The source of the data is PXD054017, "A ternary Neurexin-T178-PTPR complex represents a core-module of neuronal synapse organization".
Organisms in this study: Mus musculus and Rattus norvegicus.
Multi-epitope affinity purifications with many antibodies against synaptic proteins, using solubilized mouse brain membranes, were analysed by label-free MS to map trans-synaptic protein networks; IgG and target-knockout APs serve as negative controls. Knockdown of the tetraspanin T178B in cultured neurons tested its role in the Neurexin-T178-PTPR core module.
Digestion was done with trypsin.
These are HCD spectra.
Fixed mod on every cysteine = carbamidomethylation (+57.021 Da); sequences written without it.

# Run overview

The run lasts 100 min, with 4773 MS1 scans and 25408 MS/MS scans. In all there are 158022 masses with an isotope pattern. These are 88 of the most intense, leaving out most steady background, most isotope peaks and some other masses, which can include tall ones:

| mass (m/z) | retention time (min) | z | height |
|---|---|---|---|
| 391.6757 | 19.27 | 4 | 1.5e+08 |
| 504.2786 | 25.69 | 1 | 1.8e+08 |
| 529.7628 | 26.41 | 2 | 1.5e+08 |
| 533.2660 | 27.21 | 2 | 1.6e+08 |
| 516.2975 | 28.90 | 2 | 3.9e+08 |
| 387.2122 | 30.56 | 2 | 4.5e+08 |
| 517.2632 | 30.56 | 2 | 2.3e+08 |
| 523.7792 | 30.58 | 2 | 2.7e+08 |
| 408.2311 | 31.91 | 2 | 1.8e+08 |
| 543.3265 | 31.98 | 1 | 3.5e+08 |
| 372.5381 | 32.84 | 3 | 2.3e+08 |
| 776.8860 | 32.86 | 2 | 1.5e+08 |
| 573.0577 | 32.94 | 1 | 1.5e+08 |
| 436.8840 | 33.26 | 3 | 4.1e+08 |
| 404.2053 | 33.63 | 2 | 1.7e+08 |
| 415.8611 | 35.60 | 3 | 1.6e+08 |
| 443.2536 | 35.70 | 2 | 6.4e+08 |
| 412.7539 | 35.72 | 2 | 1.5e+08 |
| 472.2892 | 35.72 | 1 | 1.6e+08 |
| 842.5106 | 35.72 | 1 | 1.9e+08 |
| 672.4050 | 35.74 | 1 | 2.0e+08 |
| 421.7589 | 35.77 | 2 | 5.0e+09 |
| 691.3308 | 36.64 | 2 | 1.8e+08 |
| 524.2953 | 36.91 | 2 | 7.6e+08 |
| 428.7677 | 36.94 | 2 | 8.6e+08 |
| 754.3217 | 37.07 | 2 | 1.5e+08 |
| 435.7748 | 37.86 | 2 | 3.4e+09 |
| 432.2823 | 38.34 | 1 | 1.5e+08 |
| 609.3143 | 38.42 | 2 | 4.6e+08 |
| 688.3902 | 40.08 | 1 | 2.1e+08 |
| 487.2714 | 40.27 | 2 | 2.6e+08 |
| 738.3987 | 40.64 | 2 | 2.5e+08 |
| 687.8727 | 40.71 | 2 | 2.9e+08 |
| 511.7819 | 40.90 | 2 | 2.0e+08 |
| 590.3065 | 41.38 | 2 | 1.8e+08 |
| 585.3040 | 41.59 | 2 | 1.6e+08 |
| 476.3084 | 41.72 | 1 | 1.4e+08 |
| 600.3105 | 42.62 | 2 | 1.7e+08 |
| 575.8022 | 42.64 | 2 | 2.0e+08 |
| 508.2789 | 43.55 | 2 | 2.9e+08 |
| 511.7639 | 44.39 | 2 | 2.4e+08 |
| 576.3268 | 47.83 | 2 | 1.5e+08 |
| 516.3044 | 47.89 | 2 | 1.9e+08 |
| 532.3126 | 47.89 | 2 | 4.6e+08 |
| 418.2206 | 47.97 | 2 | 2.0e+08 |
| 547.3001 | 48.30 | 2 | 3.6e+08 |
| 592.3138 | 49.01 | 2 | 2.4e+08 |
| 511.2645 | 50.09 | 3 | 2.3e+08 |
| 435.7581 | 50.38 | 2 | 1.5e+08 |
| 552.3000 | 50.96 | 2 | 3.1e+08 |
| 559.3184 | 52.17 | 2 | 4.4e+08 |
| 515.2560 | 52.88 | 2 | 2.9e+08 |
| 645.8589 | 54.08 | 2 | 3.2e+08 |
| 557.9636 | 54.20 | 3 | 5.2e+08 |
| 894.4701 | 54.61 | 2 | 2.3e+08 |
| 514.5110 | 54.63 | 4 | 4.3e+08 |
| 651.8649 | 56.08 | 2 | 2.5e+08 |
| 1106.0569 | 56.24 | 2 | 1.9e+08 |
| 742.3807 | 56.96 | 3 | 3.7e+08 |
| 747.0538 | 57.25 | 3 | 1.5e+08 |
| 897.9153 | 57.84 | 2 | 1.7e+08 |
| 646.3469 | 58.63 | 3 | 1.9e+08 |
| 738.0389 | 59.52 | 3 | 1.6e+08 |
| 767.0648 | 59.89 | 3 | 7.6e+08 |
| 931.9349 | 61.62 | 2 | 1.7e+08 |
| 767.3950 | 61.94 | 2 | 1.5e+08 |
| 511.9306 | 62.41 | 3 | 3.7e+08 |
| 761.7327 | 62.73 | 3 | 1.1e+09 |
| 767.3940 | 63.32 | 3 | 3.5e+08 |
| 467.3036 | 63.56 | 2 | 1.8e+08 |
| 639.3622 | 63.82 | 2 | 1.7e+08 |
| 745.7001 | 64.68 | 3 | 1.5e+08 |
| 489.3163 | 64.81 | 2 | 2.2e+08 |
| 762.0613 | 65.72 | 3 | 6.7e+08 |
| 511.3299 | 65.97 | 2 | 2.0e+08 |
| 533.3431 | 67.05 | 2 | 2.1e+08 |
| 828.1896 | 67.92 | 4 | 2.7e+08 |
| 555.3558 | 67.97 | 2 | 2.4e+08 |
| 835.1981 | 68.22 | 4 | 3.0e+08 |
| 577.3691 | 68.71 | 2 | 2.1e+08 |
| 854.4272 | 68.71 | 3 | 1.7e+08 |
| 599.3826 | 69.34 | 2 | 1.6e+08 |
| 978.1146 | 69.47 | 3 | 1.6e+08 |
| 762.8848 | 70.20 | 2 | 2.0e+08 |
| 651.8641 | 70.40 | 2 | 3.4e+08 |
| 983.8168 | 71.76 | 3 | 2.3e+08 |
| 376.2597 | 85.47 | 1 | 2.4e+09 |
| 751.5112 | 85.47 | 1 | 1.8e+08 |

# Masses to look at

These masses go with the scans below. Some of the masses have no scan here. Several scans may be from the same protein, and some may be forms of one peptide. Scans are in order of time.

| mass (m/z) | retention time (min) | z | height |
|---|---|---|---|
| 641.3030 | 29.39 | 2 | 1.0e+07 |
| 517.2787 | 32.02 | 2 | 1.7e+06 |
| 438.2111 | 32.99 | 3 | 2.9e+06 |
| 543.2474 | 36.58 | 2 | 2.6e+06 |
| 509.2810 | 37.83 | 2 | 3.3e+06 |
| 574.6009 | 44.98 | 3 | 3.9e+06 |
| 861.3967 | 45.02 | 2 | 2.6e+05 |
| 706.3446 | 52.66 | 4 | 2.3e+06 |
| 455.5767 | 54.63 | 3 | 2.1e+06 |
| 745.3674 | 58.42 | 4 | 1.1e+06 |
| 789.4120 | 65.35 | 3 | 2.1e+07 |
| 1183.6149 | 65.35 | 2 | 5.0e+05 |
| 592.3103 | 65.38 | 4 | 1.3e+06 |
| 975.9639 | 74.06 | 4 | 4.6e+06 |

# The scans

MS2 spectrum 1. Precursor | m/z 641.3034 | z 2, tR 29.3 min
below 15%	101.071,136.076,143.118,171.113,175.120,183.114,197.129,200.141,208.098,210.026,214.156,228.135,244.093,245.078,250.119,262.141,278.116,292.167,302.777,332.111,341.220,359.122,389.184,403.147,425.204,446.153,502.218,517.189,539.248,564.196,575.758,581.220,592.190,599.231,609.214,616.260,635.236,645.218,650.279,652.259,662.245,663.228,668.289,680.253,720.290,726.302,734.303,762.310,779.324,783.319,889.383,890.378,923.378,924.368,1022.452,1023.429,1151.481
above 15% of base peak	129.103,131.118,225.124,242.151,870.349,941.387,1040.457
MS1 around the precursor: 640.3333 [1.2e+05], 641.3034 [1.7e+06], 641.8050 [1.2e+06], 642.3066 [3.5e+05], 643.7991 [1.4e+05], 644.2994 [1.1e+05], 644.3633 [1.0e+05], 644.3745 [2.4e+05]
Fragment ions:
| m/z | ion |
|---|---|
| 101.071 | immonium Q |
| 136.076 | immonium Y |
| 143.118 | VA-28 internal |
| 171.113 | VA internal |
| 200.141 | QV-28 internal |
| 214.156 | a2 |
| 225.124 | b2-17 |
| 228.135 | QV internal |
| 242.151 | b2 |
| 244.093 | EN internal |
| 245.078 | DE internal |
| 250.119 | NY-28 internal |
| 262.141 | y2 |
| 278.116 | NY internal |
| 292.167 | YK internal |
| 332.111 | SDE internal |
| 341.220 | b3 |
| 359.122 | DEN internal |
| 403.147 | ASDE internal |
| 425.204 | y3 |
| 446.153 | SDEN internal |
| 539.248 | y4 |
| 575.758 | y10-18^2+ |
| 650.279 | y5-18 |
| 668.289 | y5 |
| 783.319 | y6 |
| 870.349 | y7 |
| 923.378 | y8-18 |
| 924.368 | y8-17 |
| 941.387 | y8 |
| 1022.452 | y9-18 |
| 1023.429 | y9-17 |
| 1040.457 | y9 |
| 1151.481 | y10-17 |
Candidate peptides:
1. LQVASDENYKD 99%

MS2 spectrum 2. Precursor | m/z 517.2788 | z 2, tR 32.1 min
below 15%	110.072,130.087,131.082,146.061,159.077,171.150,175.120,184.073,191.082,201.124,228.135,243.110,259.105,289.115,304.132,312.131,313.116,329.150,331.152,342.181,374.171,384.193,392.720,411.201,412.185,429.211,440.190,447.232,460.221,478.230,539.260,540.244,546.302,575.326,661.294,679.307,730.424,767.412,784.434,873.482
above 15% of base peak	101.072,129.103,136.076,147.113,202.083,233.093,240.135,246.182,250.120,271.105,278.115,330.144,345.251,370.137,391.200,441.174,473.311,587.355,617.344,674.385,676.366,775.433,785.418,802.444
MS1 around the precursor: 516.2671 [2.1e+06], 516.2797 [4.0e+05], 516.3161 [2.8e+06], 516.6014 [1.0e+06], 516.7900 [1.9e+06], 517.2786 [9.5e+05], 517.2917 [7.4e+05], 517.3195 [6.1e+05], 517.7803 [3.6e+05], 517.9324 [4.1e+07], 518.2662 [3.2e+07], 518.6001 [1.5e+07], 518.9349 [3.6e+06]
Fragment ions:
| m/z | ion |
|---|---|
| 101.072 | immonium Q |
| 129.103 | a2 |
| 175.120 | y1 |
| 240.135 | b3-64 |
| 304.132 | b3 |
| 447.232 | y4 |
| 546.302 | y5 |
| 617.344 | y6 |
| 730.424 | y7 |
Candidate peptides:
1. GVM(ox)LAVSQGR 90%
Probable second peptide in the scan: NYISNSAQSNGAVVK/3 at m/z 517.93, with y1 147.113, y2 246.182, b2 278.115, y3 345.251, b3 391.200, y5 473.311, b4 478.230, y6 587.355, y7 674.385, b6 679.307, y8 802.444, y9 873.482

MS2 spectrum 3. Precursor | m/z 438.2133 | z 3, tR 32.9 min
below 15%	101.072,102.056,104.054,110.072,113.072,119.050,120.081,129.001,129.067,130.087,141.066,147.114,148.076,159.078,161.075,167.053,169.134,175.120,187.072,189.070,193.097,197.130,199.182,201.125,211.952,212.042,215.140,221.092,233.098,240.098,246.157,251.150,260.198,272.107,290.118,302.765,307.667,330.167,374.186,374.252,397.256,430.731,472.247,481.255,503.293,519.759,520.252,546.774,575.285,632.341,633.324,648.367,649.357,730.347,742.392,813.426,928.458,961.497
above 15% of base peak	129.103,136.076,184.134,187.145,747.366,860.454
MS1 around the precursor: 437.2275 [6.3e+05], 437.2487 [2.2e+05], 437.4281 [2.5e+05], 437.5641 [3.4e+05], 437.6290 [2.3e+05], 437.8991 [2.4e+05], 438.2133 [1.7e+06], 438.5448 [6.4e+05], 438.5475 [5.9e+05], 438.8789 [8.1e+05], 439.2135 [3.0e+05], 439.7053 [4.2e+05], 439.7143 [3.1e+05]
Fragment ions:
| m/z | ion |
|---|---|
| 102.056 | immonium E |
| 104.054 | immonium M |
| 136.076 | immonium Y |
| 161.075 | GM-28 internal |
| 175.120 | y1 |
| 187.145 | TL-28 internal |
| 189.070 | GM internal |
| 193.097 | a2 |
| 197.130 | TL-18 internal |
| 215.140 | TL internal |
| 221.092 | b2 |
| 233.098 | MT internal |
| 246.157 | y2 |
| 272.107 | GMT-18 internal |
| 290.118 | GMT internal |
| 307.667 | y5-18^2+ |
| 330.167 | TLD internal |
| 374.186 | y6^2+ |
| 374.252 | y3 |
| 430.731 | y7^2+ |
| 472.247 | y8-18^2+ |
| 481.255 | y8^2+ |
| 503.293 | y4 |
| 546.774 | y9^2+ |
| 575.285 | y10^2+ |
| 632.341 | y5 |
| 730.347 | y6-17 |
| 747.366 | y6 |
| 860.454 | y7 |
| 961.497 | y8 |
Candidate peptides:
1. YGMTLDEEKAR 99%

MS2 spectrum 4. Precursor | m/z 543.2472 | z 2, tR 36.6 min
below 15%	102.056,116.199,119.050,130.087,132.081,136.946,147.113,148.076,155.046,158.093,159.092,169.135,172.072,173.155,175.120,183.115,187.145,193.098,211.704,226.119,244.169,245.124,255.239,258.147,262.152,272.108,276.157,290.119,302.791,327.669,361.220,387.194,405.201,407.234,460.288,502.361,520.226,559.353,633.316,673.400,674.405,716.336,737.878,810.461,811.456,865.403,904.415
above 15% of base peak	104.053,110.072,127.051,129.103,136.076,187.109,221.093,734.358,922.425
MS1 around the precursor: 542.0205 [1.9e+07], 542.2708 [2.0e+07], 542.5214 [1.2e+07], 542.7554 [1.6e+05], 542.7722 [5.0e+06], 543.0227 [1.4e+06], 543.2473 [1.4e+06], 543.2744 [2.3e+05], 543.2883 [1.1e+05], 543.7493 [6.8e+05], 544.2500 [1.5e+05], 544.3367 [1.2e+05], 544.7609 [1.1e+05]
Against scan 3, this peptide measures about 227.14 Da lighter. Recurring here: that scan's b2. Shifted by that mass: scan 3's y3 to 147.113 (y1 here), y4 to 276.157 (y2 here), y5 to 405.201 (y3 here), y6 to 520.226 (y4 here), y7 to 633.316 (y5 here).
Fragment ions:
| m/z | ion |
|---|---|
| 102.056 | immonium E |
| 104.053 | immonium M |
| 129.103 | y1-18 |
| 130.087 | y1-17 |
| 136.076 | immonium Y |
| 147.113 | y1 |
| 193.098 | a2 |
| 221.093 | b2 |
| 258.147 | y2-18 |
| 272.108 | GMT-18 internal |
| 276.157 | y2 |
| 290.119 | GMT internal |
| 387.194 | y3-18 |
| 405.201 | y3 |
| 520.226 | y4 |
| 633.316 | y5 |
| 734.358 | y6 |
| 865.403 | y7 |
| 904.415 | y8-18 |
| 922.425 | y8 |
Candidate peptides:
1. YGMTLDEEK 99%
Probable second peptide in the scan: GNSDKPVNDNQWHNVVVSR/4 at m/z 542.02, with b2 172.072, y1 175.120, y2 262.152, y3 361.220, y4 460.288, y6 673.400, y7 810.461

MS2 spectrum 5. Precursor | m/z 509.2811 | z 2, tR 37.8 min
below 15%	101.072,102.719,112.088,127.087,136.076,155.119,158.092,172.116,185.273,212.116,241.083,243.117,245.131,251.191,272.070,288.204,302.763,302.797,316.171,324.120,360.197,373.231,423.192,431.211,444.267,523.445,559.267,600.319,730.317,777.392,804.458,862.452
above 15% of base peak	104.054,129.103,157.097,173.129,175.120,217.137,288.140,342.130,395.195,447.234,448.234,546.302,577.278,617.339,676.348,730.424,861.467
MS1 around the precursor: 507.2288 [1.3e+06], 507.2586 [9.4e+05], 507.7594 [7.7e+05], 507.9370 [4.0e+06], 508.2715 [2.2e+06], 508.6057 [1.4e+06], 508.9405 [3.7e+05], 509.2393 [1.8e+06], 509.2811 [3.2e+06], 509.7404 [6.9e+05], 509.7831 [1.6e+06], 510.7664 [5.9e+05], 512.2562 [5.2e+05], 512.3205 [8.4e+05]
Compared with scan 2, the neutral mass is about 16.00 Da lighter. Recurring here: that scan's y1, y4, y5, y6 and y7. Shifted by that mass: that scan's b3 to 288.140.
Fragment ions:
| m/z | ion |
|---|---|
| 101.072 | immonium Q |
| 104.054 | immonium M |
| 112.088 | immonium R-17 |
| 129.103 | a2 |
| 157.097 | b2 |
| 158.092 | y1-17 |
| 175.120 | y1 |
| 217.137 | ML-28 internal |
| 245.131 | ML internal |
| 288.140 | b3 |
| 316.171 | MLA internal |
| 360.197 | y3 |
| 447.234 | y4 |
| 546.302 | y5 |
| 600.319 | y6-17 |
| 617.339 | y6 |
| 730.424 | y7 |
| 861.467 | y8 |
Candidate peptides:
1. GVMLAVSQGR 99%

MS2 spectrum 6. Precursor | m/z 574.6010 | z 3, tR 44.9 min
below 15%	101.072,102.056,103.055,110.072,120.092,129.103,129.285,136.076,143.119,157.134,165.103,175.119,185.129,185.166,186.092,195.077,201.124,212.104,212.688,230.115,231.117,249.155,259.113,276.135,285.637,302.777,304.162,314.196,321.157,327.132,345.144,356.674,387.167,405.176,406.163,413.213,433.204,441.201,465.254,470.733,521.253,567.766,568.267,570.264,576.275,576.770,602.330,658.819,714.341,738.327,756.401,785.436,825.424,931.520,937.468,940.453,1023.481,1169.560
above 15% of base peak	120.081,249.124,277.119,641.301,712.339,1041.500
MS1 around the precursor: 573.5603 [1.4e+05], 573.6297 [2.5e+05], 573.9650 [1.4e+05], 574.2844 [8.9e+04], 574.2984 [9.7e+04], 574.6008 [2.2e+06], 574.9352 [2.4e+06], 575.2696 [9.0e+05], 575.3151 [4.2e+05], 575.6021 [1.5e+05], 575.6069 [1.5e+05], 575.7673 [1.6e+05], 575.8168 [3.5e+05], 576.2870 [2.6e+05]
Fragment ions:
| m/z | ion |
|---|---|
| 101.072 | immonium Q |
| 102.056 | immonium E |
| 110.072 | immonium H |
| 120.081 | immonium F |
| 157.134 | LA-28 internal |
| 175.119 | y1 |
| 185.129 | LA internal |
| 212.104 | QT-18 internal |
| 230.115 | QT internal |
| 249.124 | a2 |
| 276.135 | FQ internal |
| 277.119 | b2 |
| 285.637 | y4^2+ |
| 304.162 | y2 |
| 321.157 | y5^2+ |
| 327.132 | QTD-18 internal |
| 345.144 | QTD internal |
| 356.674 | y6^2+ |
| 387.167 | EFQ-18 internal |
| 405.176 | EFQ internal |
| 406.163 | b3 |
| 413.213 | y7^2+ |
| 433.204 | y3 |
| 470.733 | y8^2+ |
| 521.253 | y9^2+ |
| 570.264 | y4 |
| 576.275 | y10-18^2+ |
| 576.770 | y10-17^2+ |
| 641.301 | y5 |
| 658.819 | y11^2+ |
| 712.339 | y6 |
| 825.424 | y7 |
| 940.453 | y8 |
| 1023.481 | y9-18 |
| 1041.500 | y9 |
| 1169.560 | y10 |
Candidate peptides:
1. FEEFQTDLAAHEER 99%

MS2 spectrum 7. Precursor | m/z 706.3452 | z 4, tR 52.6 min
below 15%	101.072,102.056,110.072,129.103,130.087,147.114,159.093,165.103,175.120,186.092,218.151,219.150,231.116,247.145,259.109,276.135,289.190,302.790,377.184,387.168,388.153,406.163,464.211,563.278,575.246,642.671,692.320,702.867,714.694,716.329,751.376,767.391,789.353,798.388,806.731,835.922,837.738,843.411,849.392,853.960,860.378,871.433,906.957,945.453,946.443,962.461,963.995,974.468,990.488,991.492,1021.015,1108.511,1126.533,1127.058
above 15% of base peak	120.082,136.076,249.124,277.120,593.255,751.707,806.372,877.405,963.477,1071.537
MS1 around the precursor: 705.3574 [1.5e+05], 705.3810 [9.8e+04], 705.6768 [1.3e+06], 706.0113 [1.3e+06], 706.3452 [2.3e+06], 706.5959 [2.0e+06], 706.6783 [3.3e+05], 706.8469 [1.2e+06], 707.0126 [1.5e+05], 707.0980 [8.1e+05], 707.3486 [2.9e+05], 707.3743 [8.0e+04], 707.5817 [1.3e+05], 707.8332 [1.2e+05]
Relative to scan 6, the neutral mass is about 1100.57 Da heavier. Shared peaks include that scan's b2 and b3. Shifted by that mass, divided by the ion's charge: scan 6's y4^2+ to 835.922 (y14^2+ here), y5^2+ to 871.433 (y15^2+ here), y6^2+ to 906.957 (y16^2+ here), y8^2+ to 1021.015 (y18^2+ here), y9^2+ to 1071.537 (y19^2+ here).
Fragment ions:
| m/z | ion |
|---|---|
| 101.072 | immonium Q |
| 102.056 | immonium E |
| 110.072 | immonium H |
| 120.082 | immonium F |
| 129.103 | y1-18 |
| 130.087 | y1-17 |
| 147.114 | y1 |
| 218.151 | y2 |
| 249.124 | a2 |
| 259.109 | b2-18 |
| 276.135 | FQ internal |
| 277.120 | b2 |
| 289.190 | y3 |
| 377.184 | FQT internal |
| 388.153 | b3-18 |
| 406.163 | b3 |
| 642.671 | y17^3+ |
| 702.867 | y12^2+ |
| 714.694 | y19^3+ |
| 767.391 | y13^2+ |
| 835.922 | y14^2+ |
| 871.433 | y15^2+ |
| 906.957 | y16^2+ |
| 1021.015 | y18^2+ |
| 1071.537 | y19^2+ |
| 1127.058 | y20-17^2+ |
Candidate peptides:
1. FEEFQTDLAAHEERVNEVNQFAAK 99%

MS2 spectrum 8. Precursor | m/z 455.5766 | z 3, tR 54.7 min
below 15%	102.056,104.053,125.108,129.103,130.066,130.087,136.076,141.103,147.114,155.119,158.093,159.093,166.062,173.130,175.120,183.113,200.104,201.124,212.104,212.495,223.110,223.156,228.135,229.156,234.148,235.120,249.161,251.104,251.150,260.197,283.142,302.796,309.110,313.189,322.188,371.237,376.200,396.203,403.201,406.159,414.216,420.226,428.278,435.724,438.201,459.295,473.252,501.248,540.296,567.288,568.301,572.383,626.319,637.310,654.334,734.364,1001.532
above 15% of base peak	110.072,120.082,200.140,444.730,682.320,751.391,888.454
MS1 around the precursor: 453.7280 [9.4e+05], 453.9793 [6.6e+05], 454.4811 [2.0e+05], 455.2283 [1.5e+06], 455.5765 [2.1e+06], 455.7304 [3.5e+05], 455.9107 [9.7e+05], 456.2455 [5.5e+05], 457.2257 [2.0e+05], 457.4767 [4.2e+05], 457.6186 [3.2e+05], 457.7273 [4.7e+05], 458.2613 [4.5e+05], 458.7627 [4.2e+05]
Fragment ions:
| m/z | ion |
|---|---|
| 110.072 | immonium H |
| 120.082 | immonium F |
| 136.076 | immonium Y |
| 158.093 | y1-17 |
| 173.130 | a2 |
| 175.120 | y1 |
| 183.113 | b2-18 |
| 201.124 | b2 |
| 212.104 | PN internal |
| 223.110 | SY-28 internal |
| 223.156 | IH-28 internal |
| 235.120 | HP internal |
| 251.104 | SY internal |
| 251.150 | IH internal |
| 283.142 | PNA internal |
| 322.188 | y2 |
| 376.200 | y6^2+ |
| 414.216 | YIH internal |
| 444.730 | y7^2+ |
| 501.248 | SYIH internal |
| 540.296 | y4 |
| 626.319 | y10^2+ |
| 637.310 | y5-17 |
| 654.334 | y5 |
| 734.364 | y6-17 |
| 751.391 | y6 |
| 888.454 | y7 |
| 1001.532 | y8 |
Candidate peptides:
1. LSYIHPNAFFR 99%

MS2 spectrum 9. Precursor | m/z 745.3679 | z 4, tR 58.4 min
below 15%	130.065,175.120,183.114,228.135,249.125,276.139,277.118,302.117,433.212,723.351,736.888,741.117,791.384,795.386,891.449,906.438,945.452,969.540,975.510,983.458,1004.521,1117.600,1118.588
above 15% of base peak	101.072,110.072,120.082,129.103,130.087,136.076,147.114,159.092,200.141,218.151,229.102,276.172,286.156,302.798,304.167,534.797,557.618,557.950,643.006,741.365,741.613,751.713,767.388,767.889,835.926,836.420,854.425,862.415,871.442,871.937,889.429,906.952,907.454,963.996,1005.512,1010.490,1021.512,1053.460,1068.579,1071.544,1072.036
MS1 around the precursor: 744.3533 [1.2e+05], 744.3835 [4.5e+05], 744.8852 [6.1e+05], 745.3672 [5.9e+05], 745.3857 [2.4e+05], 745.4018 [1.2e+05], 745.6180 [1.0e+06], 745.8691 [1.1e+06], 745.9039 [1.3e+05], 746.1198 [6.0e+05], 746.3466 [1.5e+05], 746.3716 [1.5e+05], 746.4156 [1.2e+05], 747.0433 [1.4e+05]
Fragment ions:
| m/z | ion |
|---|---|
| 101.072 | immonium Q |
| 110.072 | immonium H |
| 120.082 | immonium F |
| 129.103 | a1 |
| 130.087 | y1-17 |
| 147.114 | y1 |
| 200.141 | y2-18 |
| 218.151 | y2 |
| 249.125 | FE-28 internal |
| 276.139 | FQ internal |
| 276.172 | a2 |
| 277.118 | FE internal |
| 286.156 | b2-18 |
| 304.167 | b2 |
| 433.212 | b3 |
| 557.618 | y14^3+ |
| 557.950 | y14^3+ isotope |
| 723.351 | b12^2+ |
| 741.117 | precursor-17^4+ |
| 741.365 | precursor-17^4+ isotope |
| 741.613 | precursor-17^4+ 2nd isotope |
| 767.388 | y13^2+ |
| 767.889 | y13^2+ isotope |
| 835.926 | y14^2+ |
| 871.442 | y15^2+ |
| 871.937 | y15^2+ isotope |
| 906.952 | y16^2+ |
| 907.454 | y16^2+ isotope |
| 1053.460 | b8 |
| 1071.544 | y19^2+ |
| 1072.036 | y19^2+ isotope |
Candidate peptides:
1. K(fo)FEEFQTDLAAHEERVNEVNQFAAK 25%
2. (fo)-KFEEFQTDLAAHEERVNEVNQFAAK 10%
3. other 65%
Positional isomers that this scan does not fully resolve.

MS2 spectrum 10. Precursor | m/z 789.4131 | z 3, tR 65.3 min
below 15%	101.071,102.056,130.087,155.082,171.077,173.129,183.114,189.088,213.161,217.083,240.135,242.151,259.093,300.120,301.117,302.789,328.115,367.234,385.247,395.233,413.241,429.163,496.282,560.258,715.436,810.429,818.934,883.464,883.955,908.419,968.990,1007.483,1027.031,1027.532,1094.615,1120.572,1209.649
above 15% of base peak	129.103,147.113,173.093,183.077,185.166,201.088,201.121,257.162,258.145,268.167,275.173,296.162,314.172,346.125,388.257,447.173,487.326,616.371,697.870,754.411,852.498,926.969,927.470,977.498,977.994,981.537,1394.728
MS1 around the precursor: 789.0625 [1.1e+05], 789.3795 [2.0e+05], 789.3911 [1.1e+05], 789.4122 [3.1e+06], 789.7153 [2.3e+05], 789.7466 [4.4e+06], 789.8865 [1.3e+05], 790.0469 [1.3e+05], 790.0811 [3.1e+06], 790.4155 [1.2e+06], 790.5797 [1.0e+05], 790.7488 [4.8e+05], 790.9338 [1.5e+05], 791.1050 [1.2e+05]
Fragment ions:
| m/z | ion |
|---|---|
| 101.071 | immonium Q |
| 102.056 | a1 |
| 129.103 | y1-18 |
| 130.087 | y1-17 |
| 147.113 | y1 |
| 171.077 | TS-18 internal |
| 173.093 | a2 |
| 183.077 | b2-18 |
| 185.166 | IV-28 internal |
| 189.088 | TS internal |
| 201.088 | b2 |
| 213.161 | IV internal |
| 217.083 | SE internal |
| 242.151 | LQ internal |
| 257.162 | y2-18 |
| 258.145 | y2-17 |
| 259.093 | EE internal |
| 275.173 | y2 |
| 296.162 | b3-18 |
| 301.117 | GQD internal |
| 314.172 | b3 |
| 328.115 | SEE-18 internal |
| 346.125 | SEE internal |
| 385.247 | a4 |
| 388.257 | y3 |
| 395.233 | b4-18 |
| 413.241 | b4 |
| 447.173 | TSEE internal |
| 487.326 | y4 |
| 496.282 | b5-18 |
| 616.371 | y5 |
| 697.870 | y12^2+ |
| 715.436 | y6 |
| 754.411 | y13^2+ |
| 810.429 | y14-17^2+ |
| 818.934 | y14^2+ |
| 852.498 | y7 |
| 883.464 | y15^2+ |
| 926.969 | y16^2+ |
| 927.470 | y16^2+ isotope |
| 968.990 | y17-17^2+ |
| 977.498 | y17^2+ |
| 977.994 | y17^2+ isotope |
| 981.537 | y8 |
| 1027.031 | y18^2+ |
| 1027.532 | y18^2+ isotope |
| 1094.615 | y9 |
| 1209.649 | y10 |
| 1394.728 | y12 |
Candidate peptides:
1. EAIVTSEELGQDLEHVEVLQK 99%

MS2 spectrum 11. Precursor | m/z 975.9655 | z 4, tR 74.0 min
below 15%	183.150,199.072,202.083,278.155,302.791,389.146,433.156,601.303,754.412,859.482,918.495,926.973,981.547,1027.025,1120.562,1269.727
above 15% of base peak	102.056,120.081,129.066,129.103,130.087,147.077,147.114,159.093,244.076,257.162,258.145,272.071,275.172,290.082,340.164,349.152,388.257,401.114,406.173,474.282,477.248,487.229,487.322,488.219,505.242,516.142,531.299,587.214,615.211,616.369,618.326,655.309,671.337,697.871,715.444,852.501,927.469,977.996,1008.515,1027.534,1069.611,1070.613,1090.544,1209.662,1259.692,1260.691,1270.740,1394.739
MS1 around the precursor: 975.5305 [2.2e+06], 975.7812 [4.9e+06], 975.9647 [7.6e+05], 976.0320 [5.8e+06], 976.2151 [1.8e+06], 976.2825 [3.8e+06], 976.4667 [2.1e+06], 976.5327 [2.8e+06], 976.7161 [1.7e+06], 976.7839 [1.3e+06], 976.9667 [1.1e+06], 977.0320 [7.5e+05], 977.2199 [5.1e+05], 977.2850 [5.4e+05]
Compared with scan 10, the neutral mass is about 1534.62 Da heavier. The peaks in common include that scan's y7, y8, y10, y12, y12^2+, y13^2+, y16^2+ and y18^2+.
Fragment ions:
| m/z | ion |
|---|---|
| 102.056 | a1 |
| 129.103 | y1-18 |
| 130.087 | y1-17 |
| 147.114 | y1 |
| 159.093 | immonium W |
| 257.162 | y2-18 |
| 258.145 | y2-17 |
| 272.071 | b2-18 |
| 275.172 | y2 |
| 290.082 | b2 |
| 388.257 | y3 |
| 401.114 | b3-18 |
| 433.156 | MDW internal |
| 487.322 | y4 |
| 516.142 | b4-18 |
| 615.211 | b5-18 |
| 616.369 | y5 |
| 618.326 | y16^3+ |
| 697.871 | y12^2+ |
| 715.444 | y6 |
| 754.412 | y13^2+ |
| 852.501 | y7 |
| 926.973 | y16^2+ |
| 927.469 | y16^2+ isotope |
| 981.547 | y8 |
| 1027.025 | y18^2+ |
| 1027.534 | y18^2+ isotope |
| 1209.662 | y10 |
| 1394.739 | y12 |
Candidate peptides:
1. ECEDVMDWINDKEAIVTSEELGQDLEHVEVLQK 90%
Probable second peptide in the scan: NSFGVIPSTPLAIHTPLMPNQSIDVSLPLNTLGPVMK/4 at m/z 975.53, with b2 202.083, y2 278.155, b3 349.152, b4 406.173, b5 505.242, y5 531.299, y10 1069.611, y12 1269.727

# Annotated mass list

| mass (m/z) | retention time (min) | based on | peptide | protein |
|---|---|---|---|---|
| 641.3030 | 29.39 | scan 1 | LQVASDENYKD | Sptan1 |
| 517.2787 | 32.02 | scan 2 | GVM(ox)LAVSQGR | Tenm3 |
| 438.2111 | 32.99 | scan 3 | YGMTLDEEKAR | Tenm3 |
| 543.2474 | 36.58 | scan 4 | YGMTLDEEK | Tenm3 |
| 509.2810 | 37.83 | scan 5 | GVMLAVSQGR | Tenm3 |
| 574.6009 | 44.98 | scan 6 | FEEFQTDLAAHEER | Sptan1 |
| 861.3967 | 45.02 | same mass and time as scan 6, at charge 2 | FEEFQTDLAAHEER | Sptan1 |
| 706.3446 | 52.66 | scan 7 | FEEFQTDLAAHEERVNEVNQFAAK | Sptan1 |
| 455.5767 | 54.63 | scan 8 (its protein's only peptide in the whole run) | LSYIHPNAFFR | Lrrn3 (rests on one peptide) |
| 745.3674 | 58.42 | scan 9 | K(fo)FEEFQTDLAAHEERVNEVNQFAAK (only a guess) | Sptan1, if the peptide is right |
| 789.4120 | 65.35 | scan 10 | EAIVTSEELGQDLEHVEVLQK | Sptan1 |
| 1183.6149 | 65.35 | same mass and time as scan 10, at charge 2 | EAIVTSEELGQDLEHVEVLQK | Sptan1 |
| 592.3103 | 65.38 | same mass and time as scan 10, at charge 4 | EAIVTSEELGQDLEHVEVLQK | Sptan1 |
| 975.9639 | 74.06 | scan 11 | ECEDVMDWINDKEAIVTSEELGQDLEHVEVLQK | Sptan1 |

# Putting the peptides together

- Scans 1, 6, 7, 10 and 11: 5 peptides of Spectrin alpha chain, non-erythrocytic 1 (Sptan1, P16086, Rattus norvegicus). These scans cover residues 64-74, 157-189 and 191-214 of its 2472 residues. Scan 9 may belong here too.
- Scans 2, 3, 4 and 5: 3 peptides of Teneurin-3 (Tenm3, Q9WTS6, Mus musculus). These scans cover residues 2515-2524 and 2625-2635 of its 2715 residues.